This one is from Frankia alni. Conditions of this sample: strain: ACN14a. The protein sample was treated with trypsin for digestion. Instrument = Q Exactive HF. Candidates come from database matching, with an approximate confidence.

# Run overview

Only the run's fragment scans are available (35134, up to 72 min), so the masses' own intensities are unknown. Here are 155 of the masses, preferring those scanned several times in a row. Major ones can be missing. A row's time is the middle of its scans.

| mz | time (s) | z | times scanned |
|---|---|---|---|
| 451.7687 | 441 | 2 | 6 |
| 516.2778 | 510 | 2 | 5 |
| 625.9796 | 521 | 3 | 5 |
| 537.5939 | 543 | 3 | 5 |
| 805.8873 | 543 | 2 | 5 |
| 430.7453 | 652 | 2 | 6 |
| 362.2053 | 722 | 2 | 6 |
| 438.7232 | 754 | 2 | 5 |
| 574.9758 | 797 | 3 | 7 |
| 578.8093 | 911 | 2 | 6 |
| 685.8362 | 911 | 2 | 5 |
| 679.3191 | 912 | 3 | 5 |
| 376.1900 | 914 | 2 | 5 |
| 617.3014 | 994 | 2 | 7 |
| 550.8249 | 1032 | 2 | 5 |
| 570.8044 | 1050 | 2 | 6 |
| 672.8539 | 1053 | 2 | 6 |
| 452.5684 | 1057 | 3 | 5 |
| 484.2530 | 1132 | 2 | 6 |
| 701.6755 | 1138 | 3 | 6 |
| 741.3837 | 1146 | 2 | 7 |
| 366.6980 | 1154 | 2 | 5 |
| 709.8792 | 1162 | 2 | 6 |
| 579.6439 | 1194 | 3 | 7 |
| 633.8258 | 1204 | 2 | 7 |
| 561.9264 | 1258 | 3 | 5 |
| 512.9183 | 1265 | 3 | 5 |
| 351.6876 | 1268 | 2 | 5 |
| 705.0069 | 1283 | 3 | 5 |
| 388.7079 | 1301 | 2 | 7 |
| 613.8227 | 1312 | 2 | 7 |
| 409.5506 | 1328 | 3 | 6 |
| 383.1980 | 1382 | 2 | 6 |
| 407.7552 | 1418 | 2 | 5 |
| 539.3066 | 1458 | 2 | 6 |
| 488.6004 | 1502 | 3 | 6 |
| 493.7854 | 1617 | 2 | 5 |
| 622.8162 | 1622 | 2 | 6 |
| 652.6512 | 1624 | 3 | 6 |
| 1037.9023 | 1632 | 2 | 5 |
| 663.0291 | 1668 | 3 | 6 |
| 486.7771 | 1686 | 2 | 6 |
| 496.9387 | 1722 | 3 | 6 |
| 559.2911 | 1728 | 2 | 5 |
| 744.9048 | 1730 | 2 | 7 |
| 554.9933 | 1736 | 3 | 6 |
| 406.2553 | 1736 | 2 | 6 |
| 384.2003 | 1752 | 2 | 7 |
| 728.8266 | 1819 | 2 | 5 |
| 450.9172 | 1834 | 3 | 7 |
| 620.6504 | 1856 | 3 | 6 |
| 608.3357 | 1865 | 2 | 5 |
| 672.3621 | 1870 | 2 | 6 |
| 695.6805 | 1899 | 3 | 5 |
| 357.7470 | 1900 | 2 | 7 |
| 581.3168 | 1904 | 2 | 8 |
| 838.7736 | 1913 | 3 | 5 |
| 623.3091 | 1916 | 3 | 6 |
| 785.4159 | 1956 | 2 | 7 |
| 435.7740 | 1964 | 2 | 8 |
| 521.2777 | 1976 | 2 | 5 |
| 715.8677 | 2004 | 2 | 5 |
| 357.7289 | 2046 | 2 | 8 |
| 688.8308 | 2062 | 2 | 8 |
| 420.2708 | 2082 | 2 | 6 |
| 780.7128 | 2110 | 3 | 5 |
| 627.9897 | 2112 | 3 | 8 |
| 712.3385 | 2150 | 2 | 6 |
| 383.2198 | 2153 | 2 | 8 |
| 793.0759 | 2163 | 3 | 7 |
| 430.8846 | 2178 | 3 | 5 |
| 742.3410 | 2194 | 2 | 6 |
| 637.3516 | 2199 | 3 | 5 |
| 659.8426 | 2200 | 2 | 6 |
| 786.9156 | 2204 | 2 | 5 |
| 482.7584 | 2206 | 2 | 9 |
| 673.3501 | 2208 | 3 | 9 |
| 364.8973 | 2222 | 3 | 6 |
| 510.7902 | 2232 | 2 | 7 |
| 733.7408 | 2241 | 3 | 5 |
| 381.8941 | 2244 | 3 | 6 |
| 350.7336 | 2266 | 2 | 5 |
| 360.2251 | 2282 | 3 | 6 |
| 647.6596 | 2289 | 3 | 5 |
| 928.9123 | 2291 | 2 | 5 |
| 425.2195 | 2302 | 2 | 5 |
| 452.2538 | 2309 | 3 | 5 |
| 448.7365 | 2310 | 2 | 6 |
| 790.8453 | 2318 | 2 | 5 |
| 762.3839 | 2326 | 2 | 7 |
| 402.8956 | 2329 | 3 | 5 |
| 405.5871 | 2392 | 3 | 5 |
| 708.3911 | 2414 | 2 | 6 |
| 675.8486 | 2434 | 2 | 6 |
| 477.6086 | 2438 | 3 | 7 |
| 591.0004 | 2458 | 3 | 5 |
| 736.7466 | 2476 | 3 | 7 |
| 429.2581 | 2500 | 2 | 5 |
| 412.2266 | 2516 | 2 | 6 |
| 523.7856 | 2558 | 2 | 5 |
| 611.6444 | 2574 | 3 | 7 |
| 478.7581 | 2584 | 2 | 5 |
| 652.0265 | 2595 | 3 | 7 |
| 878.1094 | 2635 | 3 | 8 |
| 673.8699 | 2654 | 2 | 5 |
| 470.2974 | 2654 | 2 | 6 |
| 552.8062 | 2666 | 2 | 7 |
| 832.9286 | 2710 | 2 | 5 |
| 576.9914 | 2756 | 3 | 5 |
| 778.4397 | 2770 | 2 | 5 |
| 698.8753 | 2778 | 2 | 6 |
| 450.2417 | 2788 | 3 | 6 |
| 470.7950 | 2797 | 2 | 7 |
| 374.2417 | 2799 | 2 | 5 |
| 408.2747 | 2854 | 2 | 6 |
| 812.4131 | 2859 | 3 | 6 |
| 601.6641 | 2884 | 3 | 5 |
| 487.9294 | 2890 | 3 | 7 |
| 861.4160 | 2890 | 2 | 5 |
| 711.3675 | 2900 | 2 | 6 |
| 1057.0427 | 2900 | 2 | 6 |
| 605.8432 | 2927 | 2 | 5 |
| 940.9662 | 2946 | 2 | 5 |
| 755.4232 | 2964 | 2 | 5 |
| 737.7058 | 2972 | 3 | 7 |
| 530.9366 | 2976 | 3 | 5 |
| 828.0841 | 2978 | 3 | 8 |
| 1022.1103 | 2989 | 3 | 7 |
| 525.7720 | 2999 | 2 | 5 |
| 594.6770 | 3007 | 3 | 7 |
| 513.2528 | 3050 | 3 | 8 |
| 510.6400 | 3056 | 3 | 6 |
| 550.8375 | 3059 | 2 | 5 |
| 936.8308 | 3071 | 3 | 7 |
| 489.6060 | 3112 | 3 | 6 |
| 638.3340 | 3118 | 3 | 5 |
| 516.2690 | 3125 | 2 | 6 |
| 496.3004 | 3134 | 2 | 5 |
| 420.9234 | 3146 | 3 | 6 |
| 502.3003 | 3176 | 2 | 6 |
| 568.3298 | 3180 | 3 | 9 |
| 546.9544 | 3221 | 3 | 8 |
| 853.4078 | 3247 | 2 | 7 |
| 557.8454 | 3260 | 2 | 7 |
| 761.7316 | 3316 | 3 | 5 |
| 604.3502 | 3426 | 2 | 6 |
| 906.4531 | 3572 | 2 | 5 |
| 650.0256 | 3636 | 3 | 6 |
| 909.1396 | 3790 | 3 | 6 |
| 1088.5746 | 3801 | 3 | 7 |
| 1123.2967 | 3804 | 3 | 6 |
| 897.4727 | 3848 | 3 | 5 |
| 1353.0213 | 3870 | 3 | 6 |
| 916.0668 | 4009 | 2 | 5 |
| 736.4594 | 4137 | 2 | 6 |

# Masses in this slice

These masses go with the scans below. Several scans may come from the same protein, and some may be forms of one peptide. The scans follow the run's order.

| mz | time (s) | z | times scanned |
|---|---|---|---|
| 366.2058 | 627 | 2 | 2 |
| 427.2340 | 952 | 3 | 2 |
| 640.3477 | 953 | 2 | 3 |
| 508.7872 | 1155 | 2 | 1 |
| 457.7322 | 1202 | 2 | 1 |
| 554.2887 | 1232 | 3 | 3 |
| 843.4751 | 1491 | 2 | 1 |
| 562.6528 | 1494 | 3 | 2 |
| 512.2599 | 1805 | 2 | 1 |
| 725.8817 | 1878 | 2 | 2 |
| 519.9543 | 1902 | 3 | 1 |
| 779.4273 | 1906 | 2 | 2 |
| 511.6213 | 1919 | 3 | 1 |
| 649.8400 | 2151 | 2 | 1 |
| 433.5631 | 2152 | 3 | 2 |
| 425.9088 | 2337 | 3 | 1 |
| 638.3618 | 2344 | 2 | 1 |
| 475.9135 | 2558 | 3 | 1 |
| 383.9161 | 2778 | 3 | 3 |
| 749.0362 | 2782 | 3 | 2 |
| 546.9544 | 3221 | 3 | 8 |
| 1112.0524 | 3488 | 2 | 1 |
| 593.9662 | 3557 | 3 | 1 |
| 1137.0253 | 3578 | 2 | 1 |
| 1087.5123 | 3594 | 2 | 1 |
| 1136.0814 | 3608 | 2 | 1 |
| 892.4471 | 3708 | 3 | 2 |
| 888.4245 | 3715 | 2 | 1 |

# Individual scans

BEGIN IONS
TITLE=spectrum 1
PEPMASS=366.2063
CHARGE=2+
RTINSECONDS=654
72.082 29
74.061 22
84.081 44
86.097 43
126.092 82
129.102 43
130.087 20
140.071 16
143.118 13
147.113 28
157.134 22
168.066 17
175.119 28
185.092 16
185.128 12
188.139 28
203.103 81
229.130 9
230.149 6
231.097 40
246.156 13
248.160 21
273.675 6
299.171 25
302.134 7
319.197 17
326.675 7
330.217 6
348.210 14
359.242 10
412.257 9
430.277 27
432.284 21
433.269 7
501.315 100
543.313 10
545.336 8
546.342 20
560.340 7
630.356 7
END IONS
Candidates: {"TEAAIAR": "secure"}
Fragment assignments:
  74.061 a1
  86.097 Imm-L/I
  157.134 internal-AI-28
  175.119 y1
  185.128 internal-AI
  203.103 a2
  229.130 y2-17
  231.097 b2
  246.156 y2
  302.134 b3
  359.242 y3
  430.277 y4
  501.315 y5
  630.356 y6

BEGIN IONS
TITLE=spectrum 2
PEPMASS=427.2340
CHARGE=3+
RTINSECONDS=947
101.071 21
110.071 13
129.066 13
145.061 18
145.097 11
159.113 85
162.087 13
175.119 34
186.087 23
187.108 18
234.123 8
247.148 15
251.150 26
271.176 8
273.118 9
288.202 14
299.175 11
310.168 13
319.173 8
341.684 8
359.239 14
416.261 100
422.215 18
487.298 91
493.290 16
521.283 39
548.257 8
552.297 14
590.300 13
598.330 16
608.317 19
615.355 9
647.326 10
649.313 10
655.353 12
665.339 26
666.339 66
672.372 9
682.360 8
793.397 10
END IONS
Candidates: {"LHGGGVSGQAGALR": "secure"}
Fragment assignments:
  101.071 Imm-Q
  110.071 Imm-H
  129.066 internal-AG
  145.061 internal-SG
  159.113 internal-VS-28
  175.119 y1
  186.087 internal-GQ
  187.108 internal-VS
  251.150 b2
  271.176 y2-17
  273.118 internal-SGQ
  288.202 y2
  359.239 y3
  416.261 y4
  422.215 b5
  487.298 y5
  493.290 a6
  521.283 b6
  590.300 b7-18
  598.330 y6-17
  608.317 b7
  615.355 y6
  647.326 b8-18
  655.353 y7-17
  665.339 b8
  672.372 y7
  793.397 b9

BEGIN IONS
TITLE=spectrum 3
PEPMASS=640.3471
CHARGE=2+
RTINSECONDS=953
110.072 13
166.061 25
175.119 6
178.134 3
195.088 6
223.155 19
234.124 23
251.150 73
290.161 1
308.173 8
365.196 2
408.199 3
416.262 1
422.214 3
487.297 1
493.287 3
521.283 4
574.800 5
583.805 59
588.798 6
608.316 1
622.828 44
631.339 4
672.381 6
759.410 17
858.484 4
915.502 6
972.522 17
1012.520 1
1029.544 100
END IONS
Same neutral mass as scan 2, in a different charge state and at about the same time. Shared peaks include scan 2's b2, b5, b6, b7, y1, y4, y5 and y7.
Candidates: {"LHGGGVSGQAGALR": "secure"}
Fragment assignments:
  110.072 Imm-H
  175.119 y1
  195.088 internal-HG
  223.155 a2
  251.150 b2
  290.161 b3-18
  308.173 b3
  365.196 b4
  416.262 y4
  422.214 b5
  487.297 y5
  493.287 a6
  521.283 b6
  574.800 y13-18^2
  583.805 y13^2
  608.316 b7
  631.339 p-18^2
  672.381 y7
  759.410 y8
  858.484 y9
  915.502 y10
  972.522 y11
  1012.520 y12-17
  1029.544 y12

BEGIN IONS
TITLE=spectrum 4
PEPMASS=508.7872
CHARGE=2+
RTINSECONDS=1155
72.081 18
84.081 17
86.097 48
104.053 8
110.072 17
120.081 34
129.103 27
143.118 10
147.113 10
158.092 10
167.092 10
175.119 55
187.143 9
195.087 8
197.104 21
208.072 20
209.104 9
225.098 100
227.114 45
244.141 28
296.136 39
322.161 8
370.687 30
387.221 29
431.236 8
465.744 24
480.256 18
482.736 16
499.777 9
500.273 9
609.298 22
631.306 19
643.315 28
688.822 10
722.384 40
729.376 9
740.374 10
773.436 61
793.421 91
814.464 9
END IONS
Candidates: {"SRPGVMTIR": "uncertain"}
Fragment assignments:
  72.081 Imm-V
  86.097 Imm-L/I
  104.053 Imm-M
  158.092 y1-17
  175.119 y1
  227.114 b2-17
  244.141 b2
  387.221 y7^2
  480.256 b5-17
  500.273 p-17^2
  729.376 b7
  773.436 y7

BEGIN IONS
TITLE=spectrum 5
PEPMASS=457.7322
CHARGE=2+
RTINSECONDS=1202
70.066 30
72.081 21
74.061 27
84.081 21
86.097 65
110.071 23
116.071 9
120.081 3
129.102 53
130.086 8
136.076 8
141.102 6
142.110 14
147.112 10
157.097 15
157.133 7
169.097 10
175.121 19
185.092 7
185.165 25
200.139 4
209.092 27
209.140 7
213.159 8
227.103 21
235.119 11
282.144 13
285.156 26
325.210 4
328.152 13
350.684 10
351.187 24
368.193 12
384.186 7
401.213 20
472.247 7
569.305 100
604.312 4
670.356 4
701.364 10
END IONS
Candidates: {"[Acetyl]-TTTPAPER": "probable"}
Fragment assignments:
  70.066 Imm-P
  74.061 Imm-T
  116.071 a1
  175.121 y1
  227.103 b2-18
  285.156 y5^2
  328.152 b3-18
  384.186 y3-17
  401.213 y3
  472.247 y4
  569.305 y5
  670.356 y6

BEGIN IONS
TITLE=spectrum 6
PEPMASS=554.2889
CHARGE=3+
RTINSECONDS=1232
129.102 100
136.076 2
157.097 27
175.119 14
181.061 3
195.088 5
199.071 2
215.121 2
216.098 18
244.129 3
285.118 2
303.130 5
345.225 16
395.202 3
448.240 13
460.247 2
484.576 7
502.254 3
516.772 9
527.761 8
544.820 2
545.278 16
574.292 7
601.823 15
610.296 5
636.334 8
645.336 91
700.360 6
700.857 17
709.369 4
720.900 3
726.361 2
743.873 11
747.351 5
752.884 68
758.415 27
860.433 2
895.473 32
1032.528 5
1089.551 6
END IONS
Candidates: {"GVSQSLGHHIANDAVR": "secure"}
Fragment assignments:
  129.102 a2
  157.097 b2
  175.119 y1
  195.088 internal-GH
  216.098 internal-SQ
  244.129 b3
  285.118 internal-SQS-18
  303.130 internal-SQS
  345.225 y3
  395.202 internal-SLGH
  448.240 y8^2
  460.247 y4
  502.254 y14^3
  516.772 y9^2
  545.278 y10^2
  574.292 y5
  601.823 y11^2
  636.334 y12-18^2
  645.336 y6
  700.360 y13-18^2
  700.857 y13-17^2
  709.369 y13^2
  743.873 b15^2
  752.884 y14^2
  758.415 y7
  895.473 y8
  1032.528 y9
  1089.551 y10

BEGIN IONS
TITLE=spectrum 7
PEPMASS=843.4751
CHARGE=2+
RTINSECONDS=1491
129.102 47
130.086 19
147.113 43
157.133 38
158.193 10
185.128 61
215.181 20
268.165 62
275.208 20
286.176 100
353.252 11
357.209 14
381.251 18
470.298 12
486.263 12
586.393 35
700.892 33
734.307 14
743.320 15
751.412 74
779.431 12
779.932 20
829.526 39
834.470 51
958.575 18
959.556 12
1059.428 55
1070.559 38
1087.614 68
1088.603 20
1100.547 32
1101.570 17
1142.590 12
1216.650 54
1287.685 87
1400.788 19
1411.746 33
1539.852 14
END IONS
Candidates: {"ALTLAEEESRPTLKK": "secure"}
Fragment assignments:
  129.102 y1-18
  130.086 y1-17
  147.113 y1
  157.133 a2
  185.128 b2
  268.165 b3-18
  275.208 y2
  286.176 b3
  381.251 b4-18
  470.298 b5
  586.393 y5
  700.892 y12^2
  751.412 y13^2
  829.526 y7
  834.470 p-18^2
  958.575 y8
  1087.614 y9
  1100.547 b10
  1216.650 y10
  1287.685 y11
  1400.788 y12
  1411.746 b13
  1539.852 b14

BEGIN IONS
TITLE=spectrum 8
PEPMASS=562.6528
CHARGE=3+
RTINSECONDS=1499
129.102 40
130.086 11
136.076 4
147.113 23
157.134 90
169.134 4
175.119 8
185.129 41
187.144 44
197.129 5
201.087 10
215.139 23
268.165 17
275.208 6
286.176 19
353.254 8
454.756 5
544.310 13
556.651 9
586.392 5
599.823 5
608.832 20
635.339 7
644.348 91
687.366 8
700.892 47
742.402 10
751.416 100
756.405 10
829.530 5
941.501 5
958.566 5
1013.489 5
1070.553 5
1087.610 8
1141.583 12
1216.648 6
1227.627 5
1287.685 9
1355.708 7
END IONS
The same neutral mass as scan 7, at another charge and at about the same time. Shared peaks include that scan's y5, y7, y8, y9, y10, y11, y12^2 and y13^2.
Candidates: {"ALTLAEEESRPTLKK": "secure"}
Fragment assignments:
  129.102 y1-18
  130.086 y1-17
  147.113 y1
  157.134 a2
  185.129 b2
  187.144 internal-LT-28
  197.129 internal-LT-18
  201.087 internal-AE
  215.139 internal-LT
  268.165 b3-18
  275.208 y2
  286.176 b3
  544.310 y9^2
  556.651 p-18^3
  586.392 y5
  599.823 y10-18^2
  608.832 y10^2
  635.339 y11-18^2
  644.348 y11^2
  700.892 y12^2
  742.402 y13-18^2
  751.416 y13^2
  829.530 y7
  958.566 y8
  1087.610 y9
  1216.648 y10
  1287.685 y11

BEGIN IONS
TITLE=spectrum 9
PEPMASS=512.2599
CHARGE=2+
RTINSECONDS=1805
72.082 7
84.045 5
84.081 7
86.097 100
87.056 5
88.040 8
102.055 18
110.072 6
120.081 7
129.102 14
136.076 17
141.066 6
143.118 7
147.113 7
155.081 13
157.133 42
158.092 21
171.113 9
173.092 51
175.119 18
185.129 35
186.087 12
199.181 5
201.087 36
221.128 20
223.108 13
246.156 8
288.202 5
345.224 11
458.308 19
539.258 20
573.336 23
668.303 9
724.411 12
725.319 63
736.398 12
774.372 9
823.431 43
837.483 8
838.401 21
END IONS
Candidates: {"AESYDIVAR": "secure"}
Fragment assignments:
  72.082 Imm-V
  84.045 Imm-E-18
  86.097 Imm-L/I
  88.040 Imm-D
  102.055 Imm-E
  136.076 Imm-Y
  143.118 internal-VA-28
  158.092 y1-17
  171.113 internal-VA
  173.092 a2
  175.119 y1
  201.087 b2
  246.156 y2
  345.224 y3
  458.308 y4
  573.336 y5
  736.398 y6
  823.431 y7

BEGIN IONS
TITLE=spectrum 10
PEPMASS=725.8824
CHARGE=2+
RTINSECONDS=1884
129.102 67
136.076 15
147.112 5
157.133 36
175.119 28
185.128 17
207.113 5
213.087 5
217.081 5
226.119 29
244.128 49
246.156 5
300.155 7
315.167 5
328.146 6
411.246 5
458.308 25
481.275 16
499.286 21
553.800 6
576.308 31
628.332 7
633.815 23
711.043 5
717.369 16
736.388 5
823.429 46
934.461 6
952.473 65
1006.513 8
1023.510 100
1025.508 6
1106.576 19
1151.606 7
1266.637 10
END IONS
Relative to scan 9, this peptide measures about 427.24 Da heavier. Recurring here: that scan's y1, y2, y4 and y7. Shifted by that mass: scan 9's b2 to 628.332 (b6 here).
Candidates: {"ALDKAESYDIVAR": "secure"}
Fragment assignments:
  136.076 Imm-Y
  157.133 a2
  175.119 y1
  185.128 b2
  217.081 internal-ES
  244.128 internal-DK
  246.156 y2
  300.155 b3
  315.167 internal-DKA
  458.308 y4
  481.275 b5-18
  499.286 b5
  576.308 y10^2
  628.332 b6
  633.815 y11^2
  717.369 p-17^2
  823.429 y7
  934.461 y8-18
  952.473 y8
  1023.510 y9
  1151.606 y10
  1266.637 y11

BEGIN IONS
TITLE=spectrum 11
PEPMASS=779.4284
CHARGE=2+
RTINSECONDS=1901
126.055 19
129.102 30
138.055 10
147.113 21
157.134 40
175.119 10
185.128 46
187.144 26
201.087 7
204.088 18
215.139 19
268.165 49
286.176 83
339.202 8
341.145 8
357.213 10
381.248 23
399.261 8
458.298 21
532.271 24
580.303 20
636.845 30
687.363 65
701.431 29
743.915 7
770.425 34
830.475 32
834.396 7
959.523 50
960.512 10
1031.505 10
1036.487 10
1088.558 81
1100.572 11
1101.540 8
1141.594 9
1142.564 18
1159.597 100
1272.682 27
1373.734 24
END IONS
Compared with scan 7, this peptide measures about 128.09 Da lighter. The peaks in common include scan 7's b2, b3 and y1. Moved by the same mass: scan 7's y5 to 458.298 (y4 here), y7 to 701.431 (y6 here), y8 to 830.475 (y7 here), y9 to 959.523 (y8 here), y10 to 1088.558 (y9 here).
Candidates: {"ALTLAEEESRPTLK": "secure"}
Fragment assignments:
  129.102 y1-18
  147.113 y1
  157.134 a2
  185.128 b2
  187.144 internal-LT-28
  201.087 internal-AE
  215.139 internal-LT
  268.165 b3-18
  286.176 b3
  381.248 b4-18
  399.261 b4
  458.298 y4
  580.303 y10^2
  636.845 y11^2
  687.363 y12^2
  701.431 y6
  743.915 y13^2
  770.425 p-18^2
  830.475 y7
  959.523 y8
  1088.558 y9
  1141.594 y10-18
  1142.564 y10-17
  1159.597 y10
  1272.682 y11
  1373.734 y12

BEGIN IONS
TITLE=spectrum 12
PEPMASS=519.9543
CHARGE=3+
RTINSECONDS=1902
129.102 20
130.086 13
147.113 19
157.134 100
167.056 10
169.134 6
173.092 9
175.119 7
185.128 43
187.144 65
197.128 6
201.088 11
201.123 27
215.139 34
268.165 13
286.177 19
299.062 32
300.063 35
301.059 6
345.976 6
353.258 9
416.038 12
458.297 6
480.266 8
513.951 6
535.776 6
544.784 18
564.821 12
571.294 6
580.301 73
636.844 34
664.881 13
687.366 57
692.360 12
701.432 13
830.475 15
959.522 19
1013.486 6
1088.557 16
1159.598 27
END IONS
The same neutral mass as scan 11, at another charge and at about the same time. Recurring here: scan 11's y6, y7, y8, y9, y10, y10^2, y11^2 and y12^2.
Candidates: {"ALTLAEEESRPTLK": "secure"}
Fragment assignments:
  129.102 y1-18
  130.086 y1-17
  147.113 y1
  157.134 a2
  173.092 internal-AE-28
  185.128 b2
  187.144 internal-LT-28
  197.128 internal-LT-18
  201.088 internal-AE
  215.139 internal-LT
  268.165 b3-18
  286.177 b3
  458.297 y4
  480.266 y8^2
  513.951 p-18^3
  535.776 y9-18^2
  544.784 y9^2
  571.294 y10-18^2
  580.301 y10^2
  636.844 y11^2
  687.366 y12^2
  701.432 y6
  830.475 y7
  959.522 y8
  1088.557 y9
  1159.598 y10

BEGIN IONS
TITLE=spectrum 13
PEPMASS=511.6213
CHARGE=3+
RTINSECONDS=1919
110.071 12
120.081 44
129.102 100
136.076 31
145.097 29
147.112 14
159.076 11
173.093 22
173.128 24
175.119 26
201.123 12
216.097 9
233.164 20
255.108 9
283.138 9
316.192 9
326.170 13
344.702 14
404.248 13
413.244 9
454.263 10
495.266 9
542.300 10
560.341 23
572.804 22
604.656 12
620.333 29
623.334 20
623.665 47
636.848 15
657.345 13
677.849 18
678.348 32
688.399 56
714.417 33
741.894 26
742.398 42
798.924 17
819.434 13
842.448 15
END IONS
Candidates: {"FLKPDLMGAGVKEK": "secure"}
Fragment assignments:
  120.081 Imm-F
  129.102 y1-18
  147.112 y1
  233.164 a2
  316.192 y6^2
  326.170 internal-PDL
  344.702 y7^2
  404.248 y3
  454.263 internal-LKPD
  560.341 y5
  572.804 y11^2
  636.848 y12^2
  688.399 y7
  714.417 b6
  819.434 y8

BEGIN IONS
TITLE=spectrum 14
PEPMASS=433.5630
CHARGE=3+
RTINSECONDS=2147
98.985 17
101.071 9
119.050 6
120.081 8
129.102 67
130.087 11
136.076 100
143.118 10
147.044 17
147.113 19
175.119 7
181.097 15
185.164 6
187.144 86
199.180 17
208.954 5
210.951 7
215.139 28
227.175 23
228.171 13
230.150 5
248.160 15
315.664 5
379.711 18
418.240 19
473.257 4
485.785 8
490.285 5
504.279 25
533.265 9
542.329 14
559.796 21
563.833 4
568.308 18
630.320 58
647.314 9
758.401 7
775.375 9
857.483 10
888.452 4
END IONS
Candidates: {"YQVRFDEITK": "secure"}
Fragment assignments:
  101.071 Imm-Q
  120.081 Imm-F
  129.102 y1-18
  130.087 y1-17
  136.076 Imm-Y
  147.113 y1
  230.150 y2-18
  248.160 y2
  473.257 y4-17
  490.285 y4
  504.279 y8^2
  559.796 y9-17^2
  568.308 y9^2
Further peaks fit a co-eluting peptide: TLILVKPDGVSR (3+, m/z 433.27): y1 175.119, b2 215.139, y4 418.240, y5 533.265, y6 630.320, y8 857.483

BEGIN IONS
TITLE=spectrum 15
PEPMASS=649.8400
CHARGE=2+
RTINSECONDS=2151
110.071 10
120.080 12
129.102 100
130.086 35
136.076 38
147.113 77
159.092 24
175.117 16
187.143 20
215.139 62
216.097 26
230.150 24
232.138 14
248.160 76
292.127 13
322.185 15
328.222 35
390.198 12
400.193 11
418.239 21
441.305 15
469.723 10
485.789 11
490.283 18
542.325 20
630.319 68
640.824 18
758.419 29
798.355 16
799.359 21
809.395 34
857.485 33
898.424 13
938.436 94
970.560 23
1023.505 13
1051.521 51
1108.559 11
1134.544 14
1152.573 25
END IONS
The same neutral mass as scan 14, in a different charge state and at about the same time. Shared peaks include that scan's y1, y2 and y4.
Candidates: {"YQVRFDEITK": "secure"}
Fragment assignments:
  120.080 Imm-F
  129.102 y1-18
  130.086 y1-17
  136.076 Imm-Y
  147.113 y1
  230.150 y2-18
  248.160 y2
  292.127 b2
  469.723 b7^2
  490.283 y4
  809.395 b6
  938.436 b7
  1051.521 b8
  1134.544 b9-18
  1152.573 b9
Further peaks fit a co-eluting peptide: TLILVKPDGVSR (2+, m/z 649.40): y1 175.117, b2 215.139, b3 328.222, y4 418.239, b4 441.305, y6 630.319, y7 758.419, y8 857.485

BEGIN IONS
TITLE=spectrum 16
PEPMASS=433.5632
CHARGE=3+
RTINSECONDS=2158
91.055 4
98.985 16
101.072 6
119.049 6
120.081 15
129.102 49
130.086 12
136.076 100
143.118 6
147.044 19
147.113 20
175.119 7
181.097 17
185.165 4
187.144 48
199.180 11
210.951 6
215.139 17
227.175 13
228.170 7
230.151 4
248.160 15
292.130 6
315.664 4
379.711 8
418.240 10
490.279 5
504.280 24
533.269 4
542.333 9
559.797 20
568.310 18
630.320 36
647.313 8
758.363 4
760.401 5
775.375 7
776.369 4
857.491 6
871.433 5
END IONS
The same precursor as scan 14 and at about the same time. Recurring here: that scan's y1, y2, y8^2 and y9^2.
Candidates: {"YQVRFDEITK": "secure"}
Fragment assignments:
  101.072 Imm-Q
  120.081 Imm-F
  129.102 y1-18
  130.086 y1-17
  136.076 Imm-Y
  147.113 y1
  187.144 internal-IT-28
  215.139 internal-IT
  230.151 y2-18
  248.160 y2
  292.130 b2
  504.280 y8^2
  559.797 y9-17^2
  568.310 y9^2

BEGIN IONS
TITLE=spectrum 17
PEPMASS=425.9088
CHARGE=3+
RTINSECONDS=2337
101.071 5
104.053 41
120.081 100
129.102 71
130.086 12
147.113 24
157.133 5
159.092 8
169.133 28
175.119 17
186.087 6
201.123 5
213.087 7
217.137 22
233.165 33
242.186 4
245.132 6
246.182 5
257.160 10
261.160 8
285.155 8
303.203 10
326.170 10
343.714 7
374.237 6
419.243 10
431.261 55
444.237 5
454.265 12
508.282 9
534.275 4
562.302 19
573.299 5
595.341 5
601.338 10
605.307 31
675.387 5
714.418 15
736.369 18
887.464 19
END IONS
Against scan 13, this peptide measures about 257.14 Da lighter. Recurring here: that scan's b6 and y1. Moved by the same mass, divided by the ion's charge: that scan's y5 to 303.203 (y3 here), y7 to 431.261 (y5 here), y8 to 562.302 (y6 here), y11^2 to 444.237 (y9^2 here), y12^2 to 508.282 (y10^2 here).
Candidates: {"FLKPDLMGAGVK": "secure"}
Fragment assignments:
  104.053 Imm-M
  120.081 Imm-F
  129.102 y1-18
  130.086 y1-17
  147.113 y1
  186.087 internal-GAG
  213.087 internal-PD
  217.137 internal-LM-28
  233.165 a2
  242.186 internal-LK
  245.132 internal-LM
  246.182 y2
  261.160 b2
  285.155 internal-GAGV
  303.203 y3
  326.170 internal-PDL
  374.237 y4
  431.261 y5
  444.237 y9^2
  454.265 internal-LKPD
  508.282 y10^2
  562.302 y6
  601.338 b5
  675.387 y7
  714.418 b6
  887.464 y9

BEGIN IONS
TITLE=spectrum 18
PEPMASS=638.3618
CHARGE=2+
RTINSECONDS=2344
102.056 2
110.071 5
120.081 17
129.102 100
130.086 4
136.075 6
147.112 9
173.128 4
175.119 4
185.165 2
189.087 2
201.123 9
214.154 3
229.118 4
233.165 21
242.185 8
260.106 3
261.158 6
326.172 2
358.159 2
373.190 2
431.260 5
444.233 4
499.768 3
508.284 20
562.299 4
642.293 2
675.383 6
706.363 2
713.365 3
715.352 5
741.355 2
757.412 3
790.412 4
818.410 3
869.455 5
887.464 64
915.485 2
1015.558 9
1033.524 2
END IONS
Same neutral mass as scan 17, in a different charge state and at about the same time. Recurring here: that scan's b2, y1, y5, y6, y7, y9, y9^2 and y10^2.
Candidates: {"FLKPDLMGAGVK": "secure"}
Fragment assignments:
  120.081 Imm-F
  129.102 y1-18
  130.086 y1-17
  147.112 y1
  201.123 internal-DL-28
  229.118 internal-DL
  233.165 a2
  242.185 internal-LK
  260.106 internal-MGA
  261.158 b2
  326.172 internal-PDL
  373.190 internal-LMGA
  431.260 y5
  444.233 y9^2
  499.768 y10-17^2
  508.284 y10^2
  562.299 y6
  675.383 y7
  790.412 y8
  869.455 y9-18
  887.464 y9
  1015.558 y10

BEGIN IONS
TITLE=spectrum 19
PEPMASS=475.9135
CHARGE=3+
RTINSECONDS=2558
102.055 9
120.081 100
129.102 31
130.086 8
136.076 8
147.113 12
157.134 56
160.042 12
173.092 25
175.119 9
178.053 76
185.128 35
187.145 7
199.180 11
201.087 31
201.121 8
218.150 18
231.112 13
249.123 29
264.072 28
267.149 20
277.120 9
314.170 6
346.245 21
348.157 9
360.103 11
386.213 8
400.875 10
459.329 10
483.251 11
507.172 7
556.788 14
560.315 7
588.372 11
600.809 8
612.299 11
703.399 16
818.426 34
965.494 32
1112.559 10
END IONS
Candidates: {"IAEFFDDEIKAK": "secure"}
Fragment assignments:
  102.055 Imm-E
  120.081 Imm-F
  129.102 y1-18
  130.086 y1-17
  147.113 y1
  157.134 a2
  173.092 internal-AE-28
  185.128 b2
  201.087 internal-AE
  201.121 y2-17
  218.150 y2
  249.123 internal-EF-28
  277.120 internal-EF
  314.170 b3
  346.245 y3
  348.157 internal-AEF
  360.103 internal-DDE
  459.329 y4
  483.251 y8^2
  507.172 internal-FDDE
  556.788 y9^2
  588.372 y5
  612.299 y10-18^2
  703.399 y6
  818.426 y7
  965.494 y8
  1112.559 y9

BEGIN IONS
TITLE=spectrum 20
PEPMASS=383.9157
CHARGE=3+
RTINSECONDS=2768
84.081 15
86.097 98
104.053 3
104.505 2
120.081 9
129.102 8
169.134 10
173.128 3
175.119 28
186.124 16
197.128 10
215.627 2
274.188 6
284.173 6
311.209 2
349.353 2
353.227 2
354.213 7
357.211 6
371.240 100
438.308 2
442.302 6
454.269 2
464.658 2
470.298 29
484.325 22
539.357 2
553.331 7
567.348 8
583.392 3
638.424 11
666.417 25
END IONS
Candidates: {"KLDIPVIPVR": "secure"}
Fragment assignments:
  84.081 Imm-K-17
  86.097 Imm-L/I
  169.134 internal-PV-28
  175.119 y1
  186.124 y3^2
  197.128 internal-PV
  274.188 y2
  353.227 y3-18
  354.213 y3-17
  357.211 b3
  371.240 y3
  442.302 a4
  470.298 b4
  484.325 y4
  539.357 a5
  567.348 b5
  583.392 y5
  638.424 a6
  666.417 b6

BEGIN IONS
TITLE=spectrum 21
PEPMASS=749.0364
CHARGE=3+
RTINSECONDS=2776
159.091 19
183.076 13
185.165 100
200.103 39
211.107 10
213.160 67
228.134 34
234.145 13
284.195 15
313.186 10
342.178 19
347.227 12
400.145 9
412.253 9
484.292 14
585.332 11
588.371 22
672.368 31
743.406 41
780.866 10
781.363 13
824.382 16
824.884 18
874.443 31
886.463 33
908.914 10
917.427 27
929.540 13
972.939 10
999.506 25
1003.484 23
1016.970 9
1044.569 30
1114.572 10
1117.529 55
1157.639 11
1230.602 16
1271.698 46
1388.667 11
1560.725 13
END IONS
Candidates: {"VIAQWSGDGTINEMASTHLSK": "secure"}
Fragment assignments:
  159.091 Imm-W
  185.165 a2
  200.103 internal-AQ
  213.160 b2
  228.134 internal-IN
  234.145 y2
  284.195 b3
  313.186 internal-IAQ
  347.227 y3
  412.253 b4
  484.292 y4
  585.332 y5
  672.368 y6
  743.406 y7
  780.866 y15^2
  781.363 y15^2 iso1
  824.382 y16^2
  824.884 y16^2 iso1
  874.443 y8
  908.914 y17-17^2
  917.427 y17^2
  972.939 y18-17^2
  1003.484 y9
  1016.970 y19^2
  1117.529 y10
  1230.602 y11
  1388.667 y13
  1560.725 y15

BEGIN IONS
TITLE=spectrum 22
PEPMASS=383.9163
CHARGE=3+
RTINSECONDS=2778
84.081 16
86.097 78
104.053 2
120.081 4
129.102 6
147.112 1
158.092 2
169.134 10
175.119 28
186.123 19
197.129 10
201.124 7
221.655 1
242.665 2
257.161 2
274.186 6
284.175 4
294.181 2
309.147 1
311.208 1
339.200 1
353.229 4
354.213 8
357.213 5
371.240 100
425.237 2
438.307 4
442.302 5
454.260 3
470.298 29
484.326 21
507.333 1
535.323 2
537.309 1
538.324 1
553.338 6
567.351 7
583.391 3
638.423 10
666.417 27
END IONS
Same precursor as scan 20 and at about the same time. Shared peaks include scan 20's b5, b6, y1, y2, y3, y3^2, y4 and y5.
Candidates: {"KLDIPVIPVR": "secure"}
Fragment assignments:
  84.081 Imm-K-17
  86.097 Imm-L/I
  158.092 y1-17
  169.134 internal-PV-28
  175.119 y1
  186.123 y3^2
  197.129 internal-PV
  242.665 y4^2
  257.161 y2-17
  274.186 y2
  284.175 b5^2
  339.200 b3-18
  353.229 y3-18
  354.213 y3-17
  357.213 b3
  371.240 y3
  425.237 internal-DIPV
  442.302 a4
  470.298 b4
  484.326 y4
  567.351 b5
  583.391 y5
  638.423 a6
  666.417 b6

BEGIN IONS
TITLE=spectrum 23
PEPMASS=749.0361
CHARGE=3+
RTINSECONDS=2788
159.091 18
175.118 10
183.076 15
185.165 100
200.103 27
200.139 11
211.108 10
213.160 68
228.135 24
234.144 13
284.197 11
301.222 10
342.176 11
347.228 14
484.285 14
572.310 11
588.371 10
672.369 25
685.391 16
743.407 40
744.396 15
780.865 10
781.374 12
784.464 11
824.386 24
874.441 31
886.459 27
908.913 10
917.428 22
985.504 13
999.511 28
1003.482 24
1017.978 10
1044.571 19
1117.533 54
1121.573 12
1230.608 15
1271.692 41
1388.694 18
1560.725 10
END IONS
Same precursor as scan 21 and at about the same time. Shared peaks include scan 21's y9, y10, y11, y13, y15, y15^2, y16^2 and y17^2.
Candidates: {"VIAQWSGDGTINEMASTHLSK": "secure"}
Fragment assignments:
  159.091 Imm-W
  185.165 a2
  200.103 internal-AQ
  200.139 internal-IN-28
  213.160 b2
  228.135 internal-IN
  234.144 y2
  284.197 b3
  347.228 y3
  484.285 y4
  672.369 y6
  743.407 y7
  780.865 y15^2
  781.374 y15^2 iso1
  824.386 y16^2
  874.441 y8
  908.913 y17-17^2
  917.428 y17^2
  1003.482 y9
  1117.533 y10
  1230.608 y11
  1388.694 y13
  1560.725 y15

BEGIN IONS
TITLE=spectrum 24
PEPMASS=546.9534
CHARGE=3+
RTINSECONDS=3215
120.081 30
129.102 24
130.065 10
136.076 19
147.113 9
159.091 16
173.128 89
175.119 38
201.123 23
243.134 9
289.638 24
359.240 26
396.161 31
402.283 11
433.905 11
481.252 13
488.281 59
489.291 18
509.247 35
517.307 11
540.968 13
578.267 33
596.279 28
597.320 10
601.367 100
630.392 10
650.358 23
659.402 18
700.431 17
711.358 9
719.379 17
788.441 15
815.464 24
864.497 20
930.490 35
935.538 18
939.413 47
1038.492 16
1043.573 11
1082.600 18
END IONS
Candidates: no reliable match
A peptide near this m/z would explain some peaks: SLNNQFASFIDKVR (3+, m/z 546.96): y1 175.119, b2 201.123, y3 402.283, y4 517.307, y5 630.392, y7 864.497, y9 1082.600

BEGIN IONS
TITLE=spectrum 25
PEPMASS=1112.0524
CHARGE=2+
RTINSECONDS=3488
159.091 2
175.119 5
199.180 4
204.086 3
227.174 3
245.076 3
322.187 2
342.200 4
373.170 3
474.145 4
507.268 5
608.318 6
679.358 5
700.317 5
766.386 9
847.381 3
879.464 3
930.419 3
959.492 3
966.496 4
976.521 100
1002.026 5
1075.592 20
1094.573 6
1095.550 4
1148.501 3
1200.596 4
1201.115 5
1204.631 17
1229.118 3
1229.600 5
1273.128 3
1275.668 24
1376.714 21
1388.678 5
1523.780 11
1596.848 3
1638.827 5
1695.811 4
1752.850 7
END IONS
Candidates: {"LLDEGGDFTAEVPLSATGQFR": "secure"}
Fragment assignments:
  175.119 y1
  199.180 a2
  227.174 b2
  245.076 internal-DE
  322.187 y2
  342.200 b3
  507.268 y4
  608.318 y5
  679.358 y6
  700.317 b7
  766.386 y7
  847.381 b8
  879.464 y8
  930.419 b9-18
  959.492 y9-17
  976.521 y9
  1075.592 y10
  1148.501 b11
  1204.631 y11
  1275.668 y12
  1376.714 y13
  1523.780 y14
  1638.827 y15
  1695.811 y16
  1752.850 y17

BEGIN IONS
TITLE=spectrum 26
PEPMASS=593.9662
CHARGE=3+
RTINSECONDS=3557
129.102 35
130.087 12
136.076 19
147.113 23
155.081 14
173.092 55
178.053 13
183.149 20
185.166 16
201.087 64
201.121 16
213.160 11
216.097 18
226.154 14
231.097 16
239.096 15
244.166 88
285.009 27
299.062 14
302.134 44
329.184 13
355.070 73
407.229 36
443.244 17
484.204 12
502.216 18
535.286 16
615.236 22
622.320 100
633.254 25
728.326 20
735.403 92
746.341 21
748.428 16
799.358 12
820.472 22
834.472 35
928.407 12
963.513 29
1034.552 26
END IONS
Candidates: {"AETEAMIAEVLSQYPK": "secure"}
Fragment assignments:
  129.102 y1-18
  130.087 y1-17
  136.076 Imm-Y
  147.113 y1
  173.092 a2
  185.166 internal-VL-28
  201.087 b2
  201.121 internal-LS
  213.160 internal-VL
  216.097 internal-SQ
  226.154 y2-18
  231.097 internal-ET
  244.166 y2
  302.134 b3
  329.184 internal-LSQ
  407.229 y3
  484.204 b5-18
  502.216 b5
  535.286 y4
  622.320 y5
  633.254 b6
  728.326 b7-18
  735.403 y6
  746.341 b7
  799.358 b8-18
  834.472 y7
  928.407 b9-18
  963.513 y8
  1034.552 y9

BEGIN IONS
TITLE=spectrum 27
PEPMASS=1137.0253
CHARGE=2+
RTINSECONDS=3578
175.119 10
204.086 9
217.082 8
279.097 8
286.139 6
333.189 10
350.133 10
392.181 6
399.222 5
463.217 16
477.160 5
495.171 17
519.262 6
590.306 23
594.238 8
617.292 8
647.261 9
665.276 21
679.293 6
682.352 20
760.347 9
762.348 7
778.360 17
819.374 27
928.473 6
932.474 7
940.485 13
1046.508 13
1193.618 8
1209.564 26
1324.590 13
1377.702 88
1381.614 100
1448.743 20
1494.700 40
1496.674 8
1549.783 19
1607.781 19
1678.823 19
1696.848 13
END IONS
Candidates: {"TDYDVALIGDYNIGGDAWASR picked at isotope +1": "secure"}
Fragment assignments:
  175.119 y1
  217.082 b2
  279.097 internal-DY
  286.139 internal-DVA
  333.189 y3
  399.222 internal-DVAL
  477.160 b4-18
  495.171 b4
  519.262 y4
  590.306 y5
  594.238 b5
  647.261 b6-18
  665.276 b6
  760.347 b7-18
  762.348 y7
  778.360 b7
  819.374 y8
  1046.508 y10
  1209.564 y11
  1324.590 y12
  1381.614 y13
  1494.700 y14
  1607.781 y15
  1678.823 y16

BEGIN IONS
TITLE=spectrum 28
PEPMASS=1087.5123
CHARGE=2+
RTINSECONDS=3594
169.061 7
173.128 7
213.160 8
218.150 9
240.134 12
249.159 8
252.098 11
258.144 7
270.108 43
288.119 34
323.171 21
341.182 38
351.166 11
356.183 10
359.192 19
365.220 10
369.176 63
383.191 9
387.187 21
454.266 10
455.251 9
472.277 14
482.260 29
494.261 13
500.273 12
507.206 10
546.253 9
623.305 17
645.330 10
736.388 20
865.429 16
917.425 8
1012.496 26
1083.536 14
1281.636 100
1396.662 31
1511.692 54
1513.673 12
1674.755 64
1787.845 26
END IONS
Candidates: {"EGTVLYDDPTAFELEEFAK": "secure"}
Fragment assignments:
  169.061 b2-18
  213.160 internal-VL
  218.150 y2
  240.134 internal-GTV-18
  258.144 internal-GTV
  270.108 b3-18
  288.119 b3
  359.192 a4
  365.220 y3
  369.176 b4-18
  387.187 b4
  472.277 a5
  482.260 b5-18
  494.261 y4
  500.273 b5
  507.206 internal-LYDD
  546.253 internal-PTAFE
  623.305 y5
  645.330 b6-18
  736.388 y6
  865.429 y7
  1012.496 y8
  1083.536 y9
  1281.636 y11
  1396.662 y12
  1511.692 y13
  1674.755 y14
  1787.845 y15

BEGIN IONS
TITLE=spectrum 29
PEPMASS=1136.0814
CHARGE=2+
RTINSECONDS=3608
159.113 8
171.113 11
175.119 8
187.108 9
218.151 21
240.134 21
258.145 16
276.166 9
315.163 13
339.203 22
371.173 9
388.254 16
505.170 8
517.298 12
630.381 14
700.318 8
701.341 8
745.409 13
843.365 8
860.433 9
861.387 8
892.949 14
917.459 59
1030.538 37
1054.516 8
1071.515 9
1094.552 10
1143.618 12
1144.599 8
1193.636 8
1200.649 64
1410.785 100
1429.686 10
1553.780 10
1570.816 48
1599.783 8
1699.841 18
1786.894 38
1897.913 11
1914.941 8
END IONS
Candidates: {"GISVQSEC[Carbamidomethyl]PIGLIGDDIEAVAK": "secure"}
Fragment assignments:
  159.113 internal-SV-28
  171.113 b2
  187.108 internal-SV
  218.151 y2
  240.134 b3-18
  258.145 b3
  315.163 internal-SVQ
  339.203 b4-18
  371.173 internal-C[Carbamidomethyl]PI
  388.254 y4
  505.170 internal-QSEC[Carbamidomethyl]
  517.298 y5
  630.381 y6
  701.341 b7
  745.409 y7
  843.365 b8-18
  860.433 y8
  861.387 b8
  917.459 y9
  1030.538 y10
  1071.515 b10
  1143.618 y11
  1200.649 y12
  1410.785 y14
  1553.780 y15-17
  1570.816 y15
  1699.841 y16
  1786.894 y17
  1897.913 y18-17
  1914.941 y18

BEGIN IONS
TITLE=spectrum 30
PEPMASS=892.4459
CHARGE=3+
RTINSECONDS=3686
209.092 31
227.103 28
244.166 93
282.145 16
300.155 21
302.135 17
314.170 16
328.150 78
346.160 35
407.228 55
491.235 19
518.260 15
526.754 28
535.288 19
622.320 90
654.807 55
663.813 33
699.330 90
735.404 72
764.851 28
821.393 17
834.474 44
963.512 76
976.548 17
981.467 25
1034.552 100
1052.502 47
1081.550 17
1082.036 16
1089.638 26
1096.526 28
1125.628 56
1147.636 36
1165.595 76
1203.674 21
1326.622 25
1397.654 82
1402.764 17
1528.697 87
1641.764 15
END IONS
Against scan 26, this peptide measures about 895.44 Da heavier. Shared peaks include scan 26's y2, y3, y4, y5, y6, y7, y8 and y9. Moved by the same mass: scan 26's b2 to 1096.526 (b10 here), b5 to 1397.654 (b13 here), b6 to 1528.697 (b14 here).
Candidates: {"[Acetyl]-TTTPAPERAETEAMIAEVLSQYPK": "secure"}
Fragment assignments:
  227.103 b2-18
  244.166 y2
  282.145 internal-TTP-18
  300.155 internal-TTP
  302.135 internal-AET
  314.170 internal-IAE
  328.150 b3-18
  346.160 b3
  407.228 y3
  518.260 y4-17
  535.288 y4
  622.320 y5
  654.807 b12-18^2
  663.813 b12^2
  699.330 b13^2
  735.404 y6
  764.851 b14^2
  821.393 b15^2
  834.474 y7
  963.512 y8
  1034.552 y9
  1081.550 y19^2
  1096.526 b10
  1147.636 y10
  1165.595 y21^2
  1326.622 b12
  1397.654 b13
  1528.697 b14

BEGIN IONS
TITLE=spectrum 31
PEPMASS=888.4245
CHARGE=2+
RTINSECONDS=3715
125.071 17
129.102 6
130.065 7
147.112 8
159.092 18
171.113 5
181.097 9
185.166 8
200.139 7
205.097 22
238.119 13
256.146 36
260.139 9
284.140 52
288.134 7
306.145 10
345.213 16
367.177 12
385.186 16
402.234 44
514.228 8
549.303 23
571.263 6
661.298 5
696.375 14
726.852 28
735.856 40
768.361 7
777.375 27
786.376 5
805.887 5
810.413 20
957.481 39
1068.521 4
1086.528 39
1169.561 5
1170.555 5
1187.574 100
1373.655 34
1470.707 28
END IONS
Candidates: {"FGTPWTEFNFFGPTK": "secure"}
Fragment assignments:
  129.102 y1-18
  147.112 y1
  159.092 Imm-W
  205.097 b2
  256.146 internal-PW-28
  284.140 internal-PW
  288.134 b3-18
  306.145 b3
  345.213 y3
  385.186 b4-18
  402.234 y4
  514.228 internal-PWTE
  549.303 y5
  571.263 b5-18
  661.298 internal-PWTEF
  696.375 y6
  726.852 y12-18^2
  735.856 y12^2
  777.375 y13-18^2
  786.376 y13^2
  805.887 y14-18^2
  810.413 y7
  957.481 y8
  1068.521 y9-18
  1086.528 y9
  1169.561 y10-18
  1170.555 y10-17
  1187.574 y10
  1373.655 y11
  1470.707 y12

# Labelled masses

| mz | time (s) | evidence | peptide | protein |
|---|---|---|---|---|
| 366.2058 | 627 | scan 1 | TEAAIAR | nifD |
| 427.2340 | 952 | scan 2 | LHGGGVSGQAGALR | rpsI |
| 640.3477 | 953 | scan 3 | LHGGGVSGQAGALR | rpsI |
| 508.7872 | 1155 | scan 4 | SRPGVMTIR (only a guess) | nifD, if the peptide is right |
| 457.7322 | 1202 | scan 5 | [Acetyl]-TTTPAPER | nifD |
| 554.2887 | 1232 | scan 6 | GVSQSLGHHIANDAVR | nifD |
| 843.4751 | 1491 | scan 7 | ALTLAEEESRPTLKK | rpsI |
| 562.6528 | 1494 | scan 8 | ALTLAEEESRPTLKK | rpsI |
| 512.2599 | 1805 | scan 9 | AESYDIVAR | rpsI |
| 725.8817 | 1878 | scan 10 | ALDKAESYDIVAR | rpsI |
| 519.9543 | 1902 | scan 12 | ALTLAEEESRPTLK | rpsI |
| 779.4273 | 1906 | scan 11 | ALTLAEEESRPTLK | rpsI |
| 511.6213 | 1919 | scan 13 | FLKPDLMGAGVKEK | nifD |
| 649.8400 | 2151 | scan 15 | YQVRFDEITK | nifD |
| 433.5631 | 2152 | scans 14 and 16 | YQVRFDEITK | nifD |
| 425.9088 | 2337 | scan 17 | FLKPDLMGAGVK | nifD |
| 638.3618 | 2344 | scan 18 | FLKPDLMGAGVK | nifD |
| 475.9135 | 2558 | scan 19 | IAEFFDDEIKAK | nifD |
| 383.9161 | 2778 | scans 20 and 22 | KLDIPVIPVR | nifD |
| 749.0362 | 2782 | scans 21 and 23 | VIAQWSGDGTINEMASTHLSK | nifD |
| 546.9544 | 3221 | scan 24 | unknown | - |
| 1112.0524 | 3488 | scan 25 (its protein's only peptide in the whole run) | LLDEGGDFTAEVPLSATGQFR | DUF1416 domain-containing protein (Q0RS55) (rests on one peptide) |
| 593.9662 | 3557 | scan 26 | AETEAMIAEVLSQYPK | nifD |
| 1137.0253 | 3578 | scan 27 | TDYDVALIGDYNIGGDAWASR picked at isotope +1 | nifD |
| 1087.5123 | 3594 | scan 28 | EGTVLYDDPTAFELEEFAK | nifD |
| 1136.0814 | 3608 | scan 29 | GISVQSEC[Carbamidomethyl]PIGLIGDDIEAVAK | nifD |
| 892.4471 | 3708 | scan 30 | [Acetyl]-TTTPAPERAETEAMIAEVLSQYPK | nifD |
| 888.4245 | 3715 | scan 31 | FGTPWTEFNFFGPTK | nifD |

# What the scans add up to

- Scans 1, 5, 6, 13, 14, 15, 16, 17, 18, 19, 20, 21, 22, 23, 26, 27, 28, 29, 30 and 31: 15 peptides of Nitrogenase protein alpha chain (nifD, Q0RAV5). These scans cover residues 2-25, 149-170, 175-184, 190-205, 219-239, 249-269, 290-304, 312-340 and 396-428 of its 486 residues. Scan 4 may belong here too.
- Scans 2, 3, 7, 8, 9, 10, 11 and 12: 5 peptides of Small ribosomal subunit protein uS9 (rpsI, Q0RRN8). These scans cover residues 59-85 and 91-105 of its 135 residues.